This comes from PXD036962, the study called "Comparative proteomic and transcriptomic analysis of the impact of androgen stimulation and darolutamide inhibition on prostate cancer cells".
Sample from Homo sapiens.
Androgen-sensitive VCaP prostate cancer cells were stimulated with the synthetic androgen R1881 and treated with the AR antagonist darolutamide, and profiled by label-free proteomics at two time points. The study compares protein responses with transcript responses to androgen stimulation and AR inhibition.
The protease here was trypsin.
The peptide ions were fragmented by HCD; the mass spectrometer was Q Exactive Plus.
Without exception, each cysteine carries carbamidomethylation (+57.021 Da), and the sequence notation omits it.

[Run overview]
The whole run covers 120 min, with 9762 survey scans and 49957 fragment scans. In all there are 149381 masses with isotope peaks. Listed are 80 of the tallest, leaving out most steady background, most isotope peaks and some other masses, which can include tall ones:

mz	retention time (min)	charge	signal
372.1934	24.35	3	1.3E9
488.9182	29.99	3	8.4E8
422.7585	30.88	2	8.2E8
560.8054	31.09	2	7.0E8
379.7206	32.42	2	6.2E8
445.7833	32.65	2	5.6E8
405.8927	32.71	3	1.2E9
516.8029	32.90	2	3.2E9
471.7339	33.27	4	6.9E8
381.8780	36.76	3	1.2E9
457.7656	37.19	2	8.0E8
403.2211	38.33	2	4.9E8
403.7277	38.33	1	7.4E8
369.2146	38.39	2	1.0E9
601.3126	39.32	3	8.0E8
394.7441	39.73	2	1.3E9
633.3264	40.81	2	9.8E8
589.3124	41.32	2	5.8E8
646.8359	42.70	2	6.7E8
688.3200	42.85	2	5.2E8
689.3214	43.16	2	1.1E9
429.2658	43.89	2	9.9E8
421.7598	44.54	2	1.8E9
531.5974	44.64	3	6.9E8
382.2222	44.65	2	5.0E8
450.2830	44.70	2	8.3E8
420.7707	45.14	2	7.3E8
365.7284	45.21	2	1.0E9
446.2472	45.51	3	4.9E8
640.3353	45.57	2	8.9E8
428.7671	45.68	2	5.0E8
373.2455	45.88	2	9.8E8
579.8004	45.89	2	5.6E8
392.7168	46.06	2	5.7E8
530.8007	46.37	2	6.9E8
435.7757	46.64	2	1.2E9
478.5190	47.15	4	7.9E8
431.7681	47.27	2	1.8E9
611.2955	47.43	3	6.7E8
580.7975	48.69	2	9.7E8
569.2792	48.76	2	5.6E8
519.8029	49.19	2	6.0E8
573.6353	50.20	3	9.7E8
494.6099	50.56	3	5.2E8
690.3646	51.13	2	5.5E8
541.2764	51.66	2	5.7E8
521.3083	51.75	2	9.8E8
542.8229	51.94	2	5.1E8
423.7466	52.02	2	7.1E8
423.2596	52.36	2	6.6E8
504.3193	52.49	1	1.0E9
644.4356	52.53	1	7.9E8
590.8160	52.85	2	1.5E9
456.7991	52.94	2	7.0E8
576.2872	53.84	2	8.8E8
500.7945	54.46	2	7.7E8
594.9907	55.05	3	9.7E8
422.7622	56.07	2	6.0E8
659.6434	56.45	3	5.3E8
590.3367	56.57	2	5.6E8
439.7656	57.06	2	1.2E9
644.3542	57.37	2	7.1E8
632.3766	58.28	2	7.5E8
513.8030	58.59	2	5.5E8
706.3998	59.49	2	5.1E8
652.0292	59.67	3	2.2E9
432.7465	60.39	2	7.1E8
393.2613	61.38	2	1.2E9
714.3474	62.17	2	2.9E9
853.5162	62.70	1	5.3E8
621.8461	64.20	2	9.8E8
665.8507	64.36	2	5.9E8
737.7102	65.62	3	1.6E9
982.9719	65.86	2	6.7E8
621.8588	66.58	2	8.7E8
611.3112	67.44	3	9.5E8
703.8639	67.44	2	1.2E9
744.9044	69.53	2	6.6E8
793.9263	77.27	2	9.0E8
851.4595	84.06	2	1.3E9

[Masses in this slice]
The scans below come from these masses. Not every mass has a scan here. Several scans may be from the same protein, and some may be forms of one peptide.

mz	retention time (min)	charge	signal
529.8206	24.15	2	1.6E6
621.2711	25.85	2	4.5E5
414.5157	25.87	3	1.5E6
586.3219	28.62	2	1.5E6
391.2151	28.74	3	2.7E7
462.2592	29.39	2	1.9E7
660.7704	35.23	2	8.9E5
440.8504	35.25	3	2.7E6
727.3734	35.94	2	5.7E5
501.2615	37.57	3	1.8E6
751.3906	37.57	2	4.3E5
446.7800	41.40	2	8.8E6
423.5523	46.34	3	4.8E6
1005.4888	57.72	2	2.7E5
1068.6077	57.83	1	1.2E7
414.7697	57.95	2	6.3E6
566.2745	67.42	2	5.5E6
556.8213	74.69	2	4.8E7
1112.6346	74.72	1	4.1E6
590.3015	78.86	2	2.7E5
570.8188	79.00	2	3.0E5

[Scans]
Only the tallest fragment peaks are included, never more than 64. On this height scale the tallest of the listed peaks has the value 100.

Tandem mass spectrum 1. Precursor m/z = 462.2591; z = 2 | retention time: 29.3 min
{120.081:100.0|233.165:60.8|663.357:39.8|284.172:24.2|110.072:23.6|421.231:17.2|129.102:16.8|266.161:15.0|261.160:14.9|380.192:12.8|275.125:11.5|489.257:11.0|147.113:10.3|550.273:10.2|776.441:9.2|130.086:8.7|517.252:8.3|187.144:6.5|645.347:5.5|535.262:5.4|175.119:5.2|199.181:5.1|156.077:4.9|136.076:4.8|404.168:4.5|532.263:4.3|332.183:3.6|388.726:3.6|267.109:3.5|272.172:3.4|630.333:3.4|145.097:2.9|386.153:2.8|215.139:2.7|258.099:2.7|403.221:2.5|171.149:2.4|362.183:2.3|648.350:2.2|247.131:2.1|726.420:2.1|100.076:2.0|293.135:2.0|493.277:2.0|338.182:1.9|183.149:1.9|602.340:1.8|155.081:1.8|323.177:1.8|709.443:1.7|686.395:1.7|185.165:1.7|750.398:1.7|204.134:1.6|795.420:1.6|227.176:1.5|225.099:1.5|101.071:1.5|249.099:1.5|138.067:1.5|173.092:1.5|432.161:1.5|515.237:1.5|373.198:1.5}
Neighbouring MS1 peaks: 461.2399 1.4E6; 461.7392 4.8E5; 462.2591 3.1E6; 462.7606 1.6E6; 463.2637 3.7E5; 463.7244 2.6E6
Best match: FLLEHHK - 0.99
Source protein: DCN1-like protein 1 (DCUN1D1, Q96GG9)
Peak annotations:
120.081	Imm-F
233.165	a2+
663.357	y5+
284.172	y2+
110.072	Imm-H
421.231	y3+
129.102	y1-H2O+
266.161	y2-H2O+
261.160	b2+
380.192	internal LEH
275.125	internal HH
147.113	y1+
550.273	y4+
776.441	y6+
130.086	y1-NH3+
517.252	internal LEHH
645.347	y5-H2O+
199.181	internal LL-CO
404.168	internal EHH
532.263	y4-H2O+
332.183	y5++
388.726	y6++
267.109	internal EH
403.221	y3-H2O+
362.183	internal LEH-H2O
247.131	internal HH-CO
493.277	internal LLEH
323.177	y5-H2O++
227.176	internal LL
249.099	internal EH-H2O

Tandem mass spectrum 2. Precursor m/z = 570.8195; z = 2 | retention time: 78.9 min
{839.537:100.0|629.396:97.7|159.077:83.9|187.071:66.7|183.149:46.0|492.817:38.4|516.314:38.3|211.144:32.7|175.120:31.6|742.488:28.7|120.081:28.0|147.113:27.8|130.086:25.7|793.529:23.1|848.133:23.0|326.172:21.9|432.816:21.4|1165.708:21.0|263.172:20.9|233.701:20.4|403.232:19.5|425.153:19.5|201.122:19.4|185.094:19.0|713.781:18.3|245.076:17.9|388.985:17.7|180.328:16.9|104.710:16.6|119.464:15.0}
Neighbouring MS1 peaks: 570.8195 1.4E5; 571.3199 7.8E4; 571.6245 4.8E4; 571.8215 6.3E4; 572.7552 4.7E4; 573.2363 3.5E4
Best match: DADPILIS[Formyl]LR - 0.90
Source protein: Coronin-1B (CORO1B, Q9BR76)
Peak annotations:
839.537	y7+
629.396	y5+
159.077	a2+
187.071	b2+
183.149	internal PI-CO
516.314	y4+
211.144	internal PI
175.120	y1+
742.488	y6+
326.172	internal DPI
403.232	y3+

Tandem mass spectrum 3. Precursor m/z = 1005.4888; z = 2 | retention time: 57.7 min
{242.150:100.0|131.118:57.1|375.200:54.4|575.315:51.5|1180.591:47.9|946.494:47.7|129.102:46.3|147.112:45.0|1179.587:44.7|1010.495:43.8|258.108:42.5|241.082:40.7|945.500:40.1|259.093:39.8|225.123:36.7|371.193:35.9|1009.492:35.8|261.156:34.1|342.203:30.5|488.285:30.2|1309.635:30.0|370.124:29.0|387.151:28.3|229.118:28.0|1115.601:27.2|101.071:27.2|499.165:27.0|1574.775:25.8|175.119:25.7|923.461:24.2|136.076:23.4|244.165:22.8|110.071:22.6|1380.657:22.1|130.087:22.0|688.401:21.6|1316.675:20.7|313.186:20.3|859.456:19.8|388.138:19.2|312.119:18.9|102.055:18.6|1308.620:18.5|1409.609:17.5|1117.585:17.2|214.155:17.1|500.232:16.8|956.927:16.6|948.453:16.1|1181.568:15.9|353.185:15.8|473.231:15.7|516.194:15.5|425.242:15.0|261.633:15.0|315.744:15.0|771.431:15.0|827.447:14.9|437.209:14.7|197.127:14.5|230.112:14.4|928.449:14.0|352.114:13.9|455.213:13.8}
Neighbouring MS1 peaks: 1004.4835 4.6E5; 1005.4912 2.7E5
Best match: IQEEEAEGISSM[Oxidation]LSLNNK as its M+2 isotope - 0.99
Source protein: Inositol 1,4,5-trisphosphate-gated calcium channel ITPR3 (ITPR3, Q14573)
Peak annotations:
242.150	b2+
375.200	y3+
575.315	y5+
1180.591	y11+ iso1
129.102	y1-H2O+
147.112	y1+
1179.587	y11+
1010.495	y9+ iso1
258.108	internal AEG
945.500	y9-CH4SO+
225.123	b2-NH3+
371.193	b3+
1009.492	y9+
261.156	y2+
488.285	y4+
370.124	internal EEE-H2O
387.151	internal QEE
1115.601	y11-CH4SO+
101.071	Imm-Q
130.087	y1-NH3+
688.401	y6+
388.138	internal EEE
102.055	Imm-E
214.155	a2+
500.232	b4+
353.185	b3-H2O+
516.194	internal QEEE
771.431	y7-CH4SO+

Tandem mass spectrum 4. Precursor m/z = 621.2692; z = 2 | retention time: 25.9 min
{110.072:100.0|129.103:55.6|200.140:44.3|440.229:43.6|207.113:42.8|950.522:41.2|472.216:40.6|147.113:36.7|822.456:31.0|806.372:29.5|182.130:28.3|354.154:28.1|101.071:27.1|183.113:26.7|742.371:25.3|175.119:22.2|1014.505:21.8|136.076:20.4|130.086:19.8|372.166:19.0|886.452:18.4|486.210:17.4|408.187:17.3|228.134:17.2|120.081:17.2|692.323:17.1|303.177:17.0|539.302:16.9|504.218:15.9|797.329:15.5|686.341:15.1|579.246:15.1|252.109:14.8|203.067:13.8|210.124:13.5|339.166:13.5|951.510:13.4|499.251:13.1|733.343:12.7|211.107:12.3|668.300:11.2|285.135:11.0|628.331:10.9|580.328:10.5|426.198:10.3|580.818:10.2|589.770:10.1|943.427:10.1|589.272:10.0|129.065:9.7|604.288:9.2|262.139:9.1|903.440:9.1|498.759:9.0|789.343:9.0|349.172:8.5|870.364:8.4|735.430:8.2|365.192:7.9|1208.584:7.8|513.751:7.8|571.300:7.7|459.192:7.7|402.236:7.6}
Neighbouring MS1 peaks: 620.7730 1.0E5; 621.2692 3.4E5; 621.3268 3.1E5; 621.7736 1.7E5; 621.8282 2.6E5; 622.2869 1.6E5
Best match: SFHNLM[Oxidation]M[Oxidation]SDK - 0.99
Source protein: Inositol 1,4,5-trisphosphate-gated calcium channel ITPR3 (ITPR3, Q14573)
Peak annotations:
110.072	Imm-H
129.103	y1-H2O+
207.113	a2+
472.216	y8-CH4SO++
147.113	y1+
806.372	y7-CH4SO+
354.154	b3-H2O+
130.086	y1-NH3+
372.166	b3+
486.210	b4+
120.081	Imm-F
504.218	y8++
579.246	y5-CH4SO+
589.770	precursor-CH4SO++ iso1
943.427	y8-CH4SO+
589.272	precursor-CH4SO++
262.139	y2+
349.172	y3+
870.364	y7+
365.192	internal HNL

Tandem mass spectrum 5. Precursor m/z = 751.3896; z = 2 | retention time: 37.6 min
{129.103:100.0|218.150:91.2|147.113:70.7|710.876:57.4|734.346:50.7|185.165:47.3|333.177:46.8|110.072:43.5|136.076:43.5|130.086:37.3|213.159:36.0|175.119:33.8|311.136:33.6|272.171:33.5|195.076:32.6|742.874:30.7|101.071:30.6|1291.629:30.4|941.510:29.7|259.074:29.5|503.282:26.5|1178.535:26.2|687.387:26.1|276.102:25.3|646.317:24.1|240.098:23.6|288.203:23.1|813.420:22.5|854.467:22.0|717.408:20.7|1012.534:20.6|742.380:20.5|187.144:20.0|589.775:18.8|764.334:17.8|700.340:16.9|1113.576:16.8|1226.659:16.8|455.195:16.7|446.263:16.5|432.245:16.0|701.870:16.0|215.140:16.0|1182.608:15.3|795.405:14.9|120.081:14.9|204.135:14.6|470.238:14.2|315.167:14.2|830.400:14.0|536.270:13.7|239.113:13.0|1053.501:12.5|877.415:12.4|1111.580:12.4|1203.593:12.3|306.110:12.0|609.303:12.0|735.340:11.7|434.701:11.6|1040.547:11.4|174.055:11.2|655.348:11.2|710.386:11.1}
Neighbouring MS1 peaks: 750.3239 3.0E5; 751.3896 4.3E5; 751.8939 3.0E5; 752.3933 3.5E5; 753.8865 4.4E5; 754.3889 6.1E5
Best match: QM[Oxidation]LTASHTLAVDAK - 0.99
Source protein: Protein-tyrosine kinase 2-beta (PTK2B, Q14289)
Peak annotations:
129.103	y1-H2O+
218.150	y2+
147.113	y1+
333.177	y3+
110.072	Imm-H
130.086	y1-NH3+
742.874	precursor-NH3++
101.071	a1+
941.510	y9+
259.074	b2-NH3+
503.282	y5+
276.102	b2+
854.467	y8+
717.408	y7+
1012.534	y10+
742.380	precursor-H2O++
1113.576	y11+
1226.659	y12+
432.245	y4+
315.167	y3-H2O+
1053.501	b10-NH3+
434.701	b8-H2O++

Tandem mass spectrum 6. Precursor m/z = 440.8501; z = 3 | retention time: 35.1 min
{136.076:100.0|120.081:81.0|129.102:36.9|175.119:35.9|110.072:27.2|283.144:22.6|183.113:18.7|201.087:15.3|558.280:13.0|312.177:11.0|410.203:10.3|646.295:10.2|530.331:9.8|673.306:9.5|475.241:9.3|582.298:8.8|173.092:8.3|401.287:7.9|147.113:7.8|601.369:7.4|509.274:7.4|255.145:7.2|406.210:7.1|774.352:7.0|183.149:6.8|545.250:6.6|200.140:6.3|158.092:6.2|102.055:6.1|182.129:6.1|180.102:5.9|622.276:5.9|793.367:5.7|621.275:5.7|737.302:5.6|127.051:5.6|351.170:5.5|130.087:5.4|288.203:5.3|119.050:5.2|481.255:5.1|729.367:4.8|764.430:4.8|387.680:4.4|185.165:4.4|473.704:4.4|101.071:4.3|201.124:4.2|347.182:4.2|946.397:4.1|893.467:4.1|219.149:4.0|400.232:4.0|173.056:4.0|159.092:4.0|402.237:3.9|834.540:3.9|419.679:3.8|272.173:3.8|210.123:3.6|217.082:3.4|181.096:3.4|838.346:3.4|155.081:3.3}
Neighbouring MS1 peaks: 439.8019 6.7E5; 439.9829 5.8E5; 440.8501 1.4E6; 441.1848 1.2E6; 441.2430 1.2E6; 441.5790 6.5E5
Best match: YFGDTDM[Oxidation]YHR - 0.99
Source protein: DnaJ homolog subfamily B member 12 (DNAJB12, Q9NXW2)
Peak annotations:
136.076	Imm-Y
120.081	Imm-F
175.119	y1+
110.072	Imm-H
283.144	a2+
558.280	y4-CH4SO+
312.177	y2+
673.306	y5-CH4SO+
475.241	y3+
774.352	y6-CH4SO+
158.092	y1-NH3+
622.276	y4+
737.302	y5+
387.680	y6-CH4SO++
946.397	y8-CH4SO+
173.056	internal GD
419.679	y6++
217.082	internal DT
838.346	y6+

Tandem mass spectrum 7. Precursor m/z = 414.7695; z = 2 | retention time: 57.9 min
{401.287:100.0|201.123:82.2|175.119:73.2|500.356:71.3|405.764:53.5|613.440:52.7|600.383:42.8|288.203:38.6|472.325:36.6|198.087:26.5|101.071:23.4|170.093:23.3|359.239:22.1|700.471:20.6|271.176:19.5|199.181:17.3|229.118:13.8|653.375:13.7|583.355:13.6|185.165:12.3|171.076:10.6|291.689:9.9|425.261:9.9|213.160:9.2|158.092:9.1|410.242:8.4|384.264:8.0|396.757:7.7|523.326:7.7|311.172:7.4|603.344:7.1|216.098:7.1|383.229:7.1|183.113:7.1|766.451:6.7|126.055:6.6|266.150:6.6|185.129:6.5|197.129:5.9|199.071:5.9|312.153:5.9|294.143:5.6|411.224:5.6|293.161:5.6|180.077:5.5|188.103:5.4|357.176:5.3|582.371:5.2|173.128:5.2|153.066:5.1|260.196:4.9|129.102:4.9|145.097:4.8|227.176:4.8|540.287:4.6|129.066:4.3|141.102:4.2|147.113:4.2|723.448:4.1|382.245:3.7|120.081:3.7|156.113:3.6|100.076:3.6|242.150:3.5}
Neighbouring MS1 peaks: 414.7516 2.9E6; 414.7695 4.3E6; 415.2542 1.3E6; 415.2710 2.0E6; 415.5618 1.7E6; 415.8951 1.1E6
Best match: QSLVLLR - 0.99
Source protein: Protein FAM234B (FAM234B, A2RU67)
Peak annotations:
401.287	y3+
201.123	internal SL
175.119	y1+
500.356	y4+
405.764	precursor-H2O++
613.440	y5+
288.203	y2+
198.087	b2-H2O+
101.071	a1+
700.471	y6+
271.176	y2-NH3+
199.181	internal LL-CO
185.165	internal LV-CO
213.160	internal LV
158.092	y1-NH3+
410.242	b4-H2O+
384.264	y3-NH3+
523.326	b5-H2O+
311.172	b3-H2O+
216.098	b2+
183.113	internal SL-H2O
199.071	b2-NH3+
312.153	b3-NH3+
411.224	b4-NH3+
188.103	a2+
173.128	internal SL-CO
227.176	internal LL

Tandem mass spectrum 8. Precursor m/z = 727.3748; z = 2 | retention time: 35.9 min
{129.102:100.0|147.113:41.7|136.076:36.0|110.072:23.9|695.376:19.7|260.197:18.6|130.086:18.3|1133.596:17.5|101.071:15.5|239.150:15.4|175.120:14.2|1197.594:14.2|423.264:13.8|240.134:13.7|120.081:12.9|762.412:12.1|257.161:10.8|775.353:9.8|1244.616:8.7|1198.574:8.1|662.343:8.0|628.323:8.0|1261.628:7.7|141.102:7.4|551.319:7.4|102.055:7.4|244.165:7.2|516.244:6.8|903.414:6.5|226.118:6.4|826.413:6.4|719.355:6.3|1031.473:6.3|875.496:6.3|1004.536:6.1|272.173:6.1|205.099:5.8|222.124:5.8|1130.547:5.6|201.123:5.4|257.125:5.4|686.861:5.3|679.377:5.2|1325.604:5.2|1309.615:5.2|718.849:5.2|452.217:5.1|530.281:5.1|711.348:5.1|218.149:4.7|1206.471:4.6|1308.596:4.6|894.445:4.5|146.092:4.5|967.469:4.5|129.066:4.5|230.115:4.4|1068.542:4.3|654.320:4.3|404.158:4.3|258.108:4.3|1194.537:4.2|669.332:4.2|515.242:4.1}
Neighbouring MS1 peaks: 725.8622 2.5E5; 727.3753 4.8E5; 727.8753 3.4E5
Best match: KQEELM[Oxidation]QQYLK - 0.99
Source protein: Corepressor interacting with RBPJ 1 (CIR1, Q86X95)
Peak annotations:
129.102	y1-H2O+
147.113	y1+
136.076	Imm-Y
695.376	precursor-CH4SO++
260.197	y2+
130.086	y1-NH3+
101.071	Imm-Q
239.150	b2-H2O+
1197.594	y9+
423.264	y3+
240.134	b2-NH3+
762.412	y6-CH4SO+
257.161	b2+
775.353	b6+
662.343	y5-NH3+
628.323	b5+
551.319	y4+
102.055	Imm-E
516.244	b8++
903.414	b7+
826.413	y6+
719.355	precursor-NH3++ iso1
1031.473	b8+
875.496	y7-CH4SO+
1004.536	y8-CH4SO+
1130.547	b9-CH4SO+
257.125	internal QQ
679.377	y5+
718.849	precursor-NH3++
452.217	b7++
1308.596	y10-NH3+
230.115	internal QE-CO
1068.542	y8+
654.320	b10++
404.158	internal M[Oxidation]QQ
258.108	internal QE
1194.537	b9+
515.242	b4+

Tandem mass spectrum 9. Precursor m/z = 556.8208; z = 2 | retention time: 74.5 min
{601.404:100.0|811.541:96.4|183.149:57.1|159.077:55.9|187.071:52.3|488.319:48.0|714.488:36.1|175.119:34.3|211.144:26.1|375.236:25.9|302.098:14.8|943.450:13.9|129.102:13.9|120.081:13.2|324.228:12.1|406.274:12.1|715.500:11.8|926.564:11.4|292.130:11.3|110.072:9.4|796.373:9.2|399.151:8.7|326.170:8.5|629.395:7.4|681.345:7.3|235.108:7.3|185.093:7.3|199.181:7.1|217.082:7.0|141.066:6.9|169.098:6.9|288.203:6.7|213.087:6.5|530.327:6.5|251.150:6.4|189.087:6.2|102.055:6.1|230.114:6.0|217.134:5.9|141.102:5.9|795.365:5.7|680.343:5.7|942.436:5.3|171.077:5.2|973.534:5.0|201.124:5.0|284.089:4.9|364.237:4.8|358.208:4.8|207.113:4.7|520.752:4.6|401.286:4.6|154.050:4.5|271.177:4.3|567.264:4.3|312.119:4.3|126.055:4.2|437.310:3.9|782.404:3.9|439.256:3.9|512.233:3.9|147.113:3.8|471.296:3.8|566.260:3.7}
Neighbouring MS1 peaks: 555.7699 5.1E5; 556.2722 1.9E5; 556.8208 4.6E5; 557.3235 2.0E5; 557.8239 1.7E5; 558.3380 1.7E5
Compared with scan 2, the neutral mass is about 28.00 Da lighter. The peaks in common include scan 2's b2+ and y1+. Moved by the same mass: scan 2's y3+ to 375.236, y4+ to 488.319, y5+ to 601.404, y6+ to 714.488, y7+ to 811.541.
Best match: DADPILISLR - 0.99
Source protein: Coronin-1B (CORO1B, Q9BR76)
Peak annotations:
601.404	y5+
811.541	y7+
183.149	internal PI-CO
159.077	a2+
187.071	b2+
488.319	y4+
714.488	y6+
175.119	y1+
211.144	internal PI
375.236	y3+
302.098	b3+
324.228	internal PIL
406.274	y7++
926.564	y8+
399.151	b4+
326.170	internal DPI
185.093	internal DP-CO
288.203	y2+
213.087	internal DP
201.124	internal IS
284.089	b3-H2O+
358.208	y3-NH3+
271.177	y2-NH3+
437.310	internal PILI
439.256	internal DPIL
512.233	b5+
471.296	y4-NH3+

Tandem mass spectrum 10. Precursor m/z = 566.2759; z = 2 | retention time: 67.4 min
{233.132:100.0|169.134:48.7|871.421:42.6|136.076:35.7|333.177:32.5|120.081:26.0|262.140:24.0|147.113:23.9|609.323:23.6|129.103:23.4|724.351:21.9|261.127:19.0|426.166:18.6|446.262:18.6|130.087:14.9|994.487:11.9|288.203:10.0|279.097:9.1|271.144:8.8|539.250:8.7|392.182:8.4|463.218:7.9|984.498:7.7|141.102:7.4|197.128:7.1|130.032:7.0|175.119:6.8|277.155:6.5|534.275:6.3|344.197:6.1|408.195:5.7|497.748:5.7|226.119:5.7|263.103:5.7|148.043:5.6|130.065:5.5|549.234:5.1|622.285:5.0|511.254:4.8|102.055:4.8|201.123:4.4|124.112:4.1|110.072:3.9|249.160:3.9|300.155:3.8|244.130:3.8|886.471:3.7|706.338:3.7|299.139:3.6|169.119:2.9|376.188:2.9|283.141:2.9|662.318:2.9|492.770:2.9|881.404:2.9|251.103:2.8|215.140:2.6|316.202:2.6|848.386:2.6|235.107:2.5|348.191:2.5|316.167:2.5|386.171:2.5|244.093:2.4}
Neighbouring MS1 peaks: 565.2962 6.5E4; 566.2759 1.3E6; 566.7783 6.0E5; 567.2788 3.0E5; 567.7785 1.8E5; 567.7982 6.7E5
Best match: M[Oxidation]LFDYLADK - 0.99
Source protein: Eukaryotic translation initiation factor 3 subunit E (EIF3E, P60228)
Peak annotations:
233.132	a2+
871.421	y7+
136.076	Imm-Y
333.177	y3+
120.081	Imm-F
262.140	y2+
147.113	y1+
609.323	y5+
129.103	y1-H2O+
724.351	y6+
261.127	b2+
426.166	internal FDY
446.262	y4+
130.087	y1-NH3+
279.097	internal DY
539.250	internal LFDY
392.182	internal DYL
463.218	internal DYLA
984.498	y8+
197.128	b2-CH4SO+
277.155	internal YL
534.275	precursor-CH4SO++
344.197	b3-CH4SO+
408.195	b3+
263.103	internal FD
622.285	b5-CH4SO+
249.160	internal YL-CO
300.155	internal LAD
244.130	y2-H2O+
706.338	y6-H2O+
376.188	internal LFD
251.103	internal DY-CO
235.107	internal FD-CO
348.191	internal YLA

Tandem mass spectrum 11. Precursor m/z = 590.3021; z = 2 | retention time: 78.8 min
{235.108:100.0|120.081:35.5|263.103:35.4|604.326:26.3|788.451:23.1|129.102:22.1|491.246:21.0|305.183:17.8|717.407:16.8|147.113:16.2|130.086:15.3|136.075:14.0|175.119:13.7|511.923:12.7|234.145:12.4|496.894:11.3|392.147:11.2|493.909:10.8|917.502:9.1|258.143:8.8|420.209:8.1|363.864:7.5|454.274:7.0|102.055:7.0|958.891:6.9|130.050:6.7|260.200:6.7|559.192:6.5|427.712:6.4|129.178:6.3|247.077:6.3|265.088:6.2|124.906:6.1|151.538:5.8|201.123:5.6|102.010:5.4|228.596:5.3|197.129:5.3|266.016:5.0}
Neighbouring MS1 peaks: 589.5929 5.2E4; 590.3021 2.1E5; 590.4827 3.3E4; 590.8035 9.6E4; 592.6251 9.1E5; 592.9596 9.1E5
Best match: DFEALLADASK - 0.99
Source protein: Protein mono-ADP-ribosyltransferase PARP16 (PARP16, Q8N5Y8)
Peak annotations:
235.108	a2+
120.081	Imm-F
263.103	b2+
604.326	y6+
788.451	y8+
129.102	y1-H2O+
491.246	y5+
305.183	y3+
717.407	y7+
147.113	y1+
130.086	y1-NH3+
234.145	y2+
392.147	b3+
917.502	y9+
420.209	y4+
102.055	Imm-E

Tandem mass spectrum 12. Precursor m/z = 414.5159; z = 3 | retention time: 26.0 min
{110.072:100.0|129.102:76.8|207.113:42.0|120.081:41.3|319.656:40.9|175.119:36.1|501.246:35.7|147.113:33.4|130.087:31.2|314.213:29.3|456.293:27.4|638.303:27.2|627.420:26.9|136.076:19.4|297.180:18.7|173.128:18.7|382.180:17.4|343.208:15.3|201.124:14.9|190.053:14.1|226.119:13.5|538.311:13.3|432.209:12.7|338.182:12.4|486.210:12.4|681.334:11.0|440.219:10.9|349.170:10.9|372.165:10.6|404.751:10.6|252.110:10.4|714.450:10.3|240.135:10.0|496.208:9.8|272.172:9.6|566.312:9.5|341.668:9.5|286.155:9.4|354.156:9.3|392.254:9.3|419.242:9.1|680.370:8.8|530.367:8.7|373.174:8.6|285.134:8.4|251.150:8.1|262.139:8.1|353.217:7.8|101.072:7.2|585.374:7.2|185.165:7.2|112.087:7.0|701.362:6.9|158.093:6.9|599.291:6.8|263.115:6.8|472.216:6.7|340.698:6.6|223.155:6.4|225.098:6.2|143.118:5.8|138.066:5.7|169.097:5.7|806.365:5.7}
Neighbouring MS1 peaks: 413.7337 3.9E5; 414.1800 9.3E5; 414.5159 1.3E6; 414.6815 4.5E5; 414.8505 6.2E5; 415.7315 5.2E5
Same neutral mass as scan 4, at another charge and at about the same time. The peaks in common include scan 4's b3+, b4+, y1+, y2+ and y3+.
Best match: SFHNLM[Oxidation]M[Oxidation]SDK - 0.99
Source protein: Inositol 1,4,5-trisphosphate-gated calcium channel ITPR3 (ITPR3, Q14573)
Peak annotations:
110.072	Imm-H
129.102	y1-H2O+
207.113	a2+
120.081	Imm-F
147.113	y1+
130.087	y1-NH3+
432.209	y4-CH4SO+
486.210	b4+
349.170	y3+
372.165	b3+
496.208	y4+
354.156	b3-H2O+
262.139	y2+
599.291	b5+
806.365	y7-CH4SO+

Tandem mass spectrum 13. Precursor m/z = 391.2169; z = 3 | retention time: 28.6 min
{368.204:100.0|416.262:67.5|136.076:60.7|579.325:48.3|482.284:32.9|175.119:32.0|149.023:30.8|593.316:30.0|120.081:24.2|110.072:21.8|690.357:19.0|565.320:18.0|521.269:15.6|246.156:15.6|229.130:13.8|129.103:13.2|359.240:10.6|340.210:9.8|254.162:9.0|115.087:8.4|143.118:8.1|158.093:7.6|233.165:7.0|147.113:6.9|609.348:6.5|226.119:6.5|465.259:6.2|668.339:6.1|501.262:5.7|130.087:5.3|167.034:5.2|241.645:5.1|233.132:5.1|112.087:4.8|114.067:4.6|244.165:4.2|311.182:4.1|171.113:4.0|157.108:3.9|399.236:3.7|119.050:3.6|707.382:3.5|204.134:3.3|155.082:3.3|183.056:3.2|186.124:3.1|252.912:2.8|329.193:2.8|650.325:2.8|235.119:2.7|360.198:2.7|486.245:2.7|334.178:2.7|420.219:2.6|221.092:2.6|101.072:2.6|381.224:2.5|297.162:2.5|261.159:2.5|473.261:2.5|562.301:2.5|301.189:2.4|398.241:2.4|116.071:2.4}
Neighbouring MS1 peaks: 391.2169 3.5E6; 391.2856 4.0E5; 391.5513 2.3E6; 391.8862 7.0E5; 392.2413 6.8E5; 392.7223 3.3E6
Best match: RPGGPQYGIAR - 0.99
Source protein: Protein-tyrosine kinase 2-beta (PTK2B, Q14289)
Peak annotations:
368.204	b4+
416.262	y4+
136.076	Imm-Y
579.325	y5+
175.119	y1+
593.316	b6+
690.357	y6-NH3+
565.320	a6+
246.156	y2+
229.130	y2-NH3+
359.240	y3+
340.210	a4+
254.162	b2+
143.118	internal GI-CO
158.093	y1-NH3+
226.119	internal PQ
465.259	b5+
233.132	b5++
112.087	Imm-R-NH3
311.182	b3+
171.113	internal GI
157.108	y1-H2O+
399.236	y4-NH3+
707.382	y6+
155.082	internal PG
334.178	internal YGI
221.092	internal YG
101.072	Imm-Q
297.162	b6++
562.301	y5-NH3+

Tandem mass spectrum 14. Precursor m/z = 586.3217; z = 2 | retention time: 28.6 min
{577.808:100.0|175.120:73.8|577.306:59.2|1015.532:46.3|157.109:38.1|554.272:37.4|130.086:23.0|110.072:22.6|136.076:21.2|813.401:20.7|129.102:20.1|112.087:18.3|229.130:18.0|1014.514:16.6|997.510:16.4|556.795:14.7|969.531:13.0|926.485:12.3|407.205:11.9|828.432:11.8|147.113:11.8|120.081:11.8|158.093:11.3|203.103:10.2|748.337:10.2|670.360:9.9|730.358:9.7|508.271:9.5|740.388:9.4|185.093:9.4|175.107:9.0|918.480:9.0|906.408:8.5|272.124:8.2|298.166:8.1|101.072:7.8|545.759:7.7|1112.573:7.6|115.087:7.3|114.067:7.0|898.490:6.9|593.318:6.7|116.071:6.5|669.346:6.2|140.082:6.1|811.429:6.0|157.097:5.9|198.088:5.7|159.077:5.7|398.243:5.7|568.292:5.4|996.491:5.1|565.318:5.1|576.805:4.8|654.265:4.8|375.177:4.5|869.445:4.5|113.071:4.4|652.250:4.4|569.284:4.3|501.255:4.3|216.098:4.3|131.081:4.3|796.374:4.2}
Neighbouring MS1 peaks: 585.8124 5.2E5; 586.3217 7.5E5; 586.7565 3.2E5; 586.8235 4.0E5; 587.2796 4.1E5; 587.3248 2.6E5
Best match: RPGGPQYGIAR - 0.99
Source protein: Protein-tyrosine kinase 2-beta (PTK2B, Q14289)
Peak annotations:
577.808	precursor-NH3++
175.120	y1+
1015.532	y10+
157.109	y1-H2O+
136.076	Imm-Y
813.401	b8+
112.087	Imm-R-NH3
229.130	y2-NH3+
926.485	b9+
407.205	b8++
158.093	y1-NH3+
508.271	y10++
918.480	y9+
101.072	Imm-Q
898.490	a9+
593.318	b6+
565.318	a6+
796.374	b8-NH3+

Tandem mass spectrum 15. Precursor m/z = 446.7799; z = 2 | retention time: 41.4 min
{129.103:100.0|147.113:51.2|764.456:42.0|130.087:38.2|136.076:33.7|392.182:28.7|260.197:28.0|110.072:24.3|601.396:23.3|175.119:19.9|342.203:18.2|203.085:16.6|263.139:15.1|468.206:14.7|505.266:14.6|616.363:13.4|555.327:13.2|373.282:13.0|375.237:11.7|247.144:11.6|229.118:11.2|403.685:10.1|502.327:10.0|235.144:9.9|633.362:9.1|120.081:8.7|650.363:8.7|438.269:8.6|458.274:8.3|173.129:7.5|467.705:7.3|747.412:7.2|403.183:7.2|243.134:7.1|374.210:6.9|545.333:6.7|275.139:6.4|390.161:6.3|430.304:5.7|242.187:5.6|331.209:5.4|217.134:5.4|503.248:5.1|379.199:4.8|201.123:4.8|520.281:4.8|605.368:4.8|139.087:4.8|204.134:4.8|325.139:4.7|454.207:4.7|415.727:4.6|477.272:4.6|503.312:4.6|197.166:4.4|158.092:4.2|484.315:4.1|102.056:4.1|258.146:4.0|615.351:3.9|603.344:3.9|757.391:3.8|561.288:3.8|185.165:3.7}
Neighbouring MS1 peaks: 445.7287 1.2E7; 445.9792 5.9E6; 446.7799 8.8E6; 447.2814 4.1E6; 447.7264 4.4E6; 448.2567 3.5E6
Best match: KYVELLK - 0.99
Source protein: Inactive ubiquitin thioesterase OTULINL (OTULINL, Q9NUU6)
Peak annotations:
129.103	y1-H2O+
147.113	y1+
764.456	y6+
130.087	y1-NH3+
136.076	Imm-Y
392.182	internal YVE
260.197	y2+
601.396	y5+
342.203	internal VEL
505.266	internal YVEL
373.282	y3+
502.327	y4+
633.362	b5+
438.269	precursor-NH3++
374.210	b3-NH3+
275.139	b2-NH3+
242.187	y2-H2O+
503.248	b4-NH3+
520.281	b4+
605.368	a5+
484.315	y4-H2O+
102.056	Imm-E
615.351	b5-H2O+

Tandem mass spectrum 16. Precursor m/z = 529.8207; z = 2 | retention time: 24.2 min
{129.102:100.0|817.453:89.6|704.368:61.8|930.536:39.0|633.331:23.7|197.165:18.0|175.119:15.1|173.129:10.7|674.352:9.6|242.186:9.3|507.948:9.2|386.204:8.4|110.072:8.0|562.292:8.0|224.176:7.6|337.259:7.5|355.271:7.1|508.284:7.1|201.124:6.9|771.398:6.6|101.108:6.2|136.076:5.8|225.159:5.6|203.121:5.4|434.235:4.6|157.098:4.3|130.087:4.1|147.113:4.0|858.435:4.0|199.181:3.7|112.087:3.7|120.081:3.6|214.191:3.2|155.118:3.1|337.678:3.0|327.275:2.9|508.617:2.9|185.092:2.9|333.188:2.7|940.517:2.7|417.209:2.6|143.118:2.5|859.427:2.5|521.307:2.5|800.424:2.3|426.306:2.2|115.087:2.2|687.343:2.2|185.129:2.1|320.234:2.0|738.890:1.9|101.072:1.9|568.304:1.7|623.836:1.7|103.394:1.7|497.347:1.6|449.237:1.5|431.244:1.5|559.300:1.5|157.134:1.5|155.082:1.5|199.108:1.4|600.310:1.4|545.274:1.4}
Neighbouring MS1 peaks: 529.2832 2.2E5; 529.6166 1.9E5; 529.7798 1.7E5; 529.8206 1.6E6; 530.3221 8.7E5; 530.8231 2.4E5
Best match: KLIAAQTGTR - 0.99
Source protein: Ubiquitin-like protein 5 (UBL5, Q9BZL1)
Peak annotations:
817.453	y8+
704.368	y7+
930.536	y9+
633.331	y6+
175.119	y1+
242.186	b2+
562.292	y5+
224.176	b2-H2O+
337.259	b3-H2O+
355.271	b3+
101.108	a1+
225.159	b2-NH3+
434.235	y4+
112.087	Imm-R-NH3
214.191	a2+
327.275	a3+
333.188	y3+
417.209	y4-NH3+
521.307	precursor-NH3++
800.424	y8-NH3+
426.306	b4+
687.343	y7-NH3+
185.129	internal IA
101.072	Imm-Q
497.347	b5+
157.134	internal IA-CO

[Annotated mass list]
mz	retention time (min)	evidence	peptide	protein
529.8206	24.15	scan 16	KLIAAQTGTR	UBL5
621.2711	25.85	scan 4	SFHNLM[Oxidation]M[Oxidation]SDK	ITPR3
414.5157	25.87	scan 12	SFHNLM[Oxidation]M[Oxidation]SDK	ITPR3
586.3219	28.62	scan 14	RPGGPQYGIAR	PTK2B
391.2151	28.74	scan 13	RPGGPQYGIAR	PTK2B
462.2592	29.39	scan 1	FLLEHHK	DCUN1D1
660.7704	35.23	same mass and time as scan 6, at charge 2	YFGDTDM[Oxidation]YHR	DNAJB12
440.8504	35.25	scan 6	YFGDTDM[Oxidation]YHR	DNAJB12
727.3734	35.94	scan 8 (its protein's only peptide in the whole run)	KQEELM[Oxidation]QQYLK	CIR1 (rests on one peptide)
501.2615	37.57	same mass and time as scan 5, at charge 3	QM[Oxidation]LTASHTLAVDAK	PTK2B
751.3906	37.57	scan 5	QM[Oxidation]LTASHTLAVDAK	PTK2B
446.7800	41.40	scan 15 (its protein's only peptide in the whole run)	KYVELLK	OTULINL (rests on one peptide)
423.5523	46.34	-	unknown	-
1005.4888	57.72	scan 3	IQEEEAEGISSM[Oxidation]LSLNNK as its M+2 isotope	ITPR3
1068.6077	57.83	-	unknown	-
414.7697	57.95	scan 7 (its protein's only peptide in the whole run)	QSLVLLR	FAM234B (rests on one peptide)
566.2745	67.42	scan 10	M[Oxidation]LFDYLADK	EIF3E
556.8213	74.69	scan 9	DADPILISLR	CORO1B
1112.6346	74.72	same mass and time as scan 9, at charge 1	DADPILISLR	CORO1B
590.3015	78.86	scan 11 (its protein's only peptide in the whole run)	DFEALLADASK	PARP16 (rests on one peptide)
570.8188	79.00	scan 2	DADPILIS[Formyl]LR	CORO1B

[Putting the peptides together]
- Scans 3, 4 and 12: 2 peptides of Inositol 1,4,5-trisphosphate-gated calcium channel ITPR3 (ITPR3, Q14573). These scans cover residues 1771-1780 and 2077-2094 of its 2671 residues.
- Scans 5, 13 and 14: 2 peptides of Protein-tyrosine kinase 2-beta (PTK2B, Q14289). These scans cover residues 412-422 and 975-988 of its 1009 residues.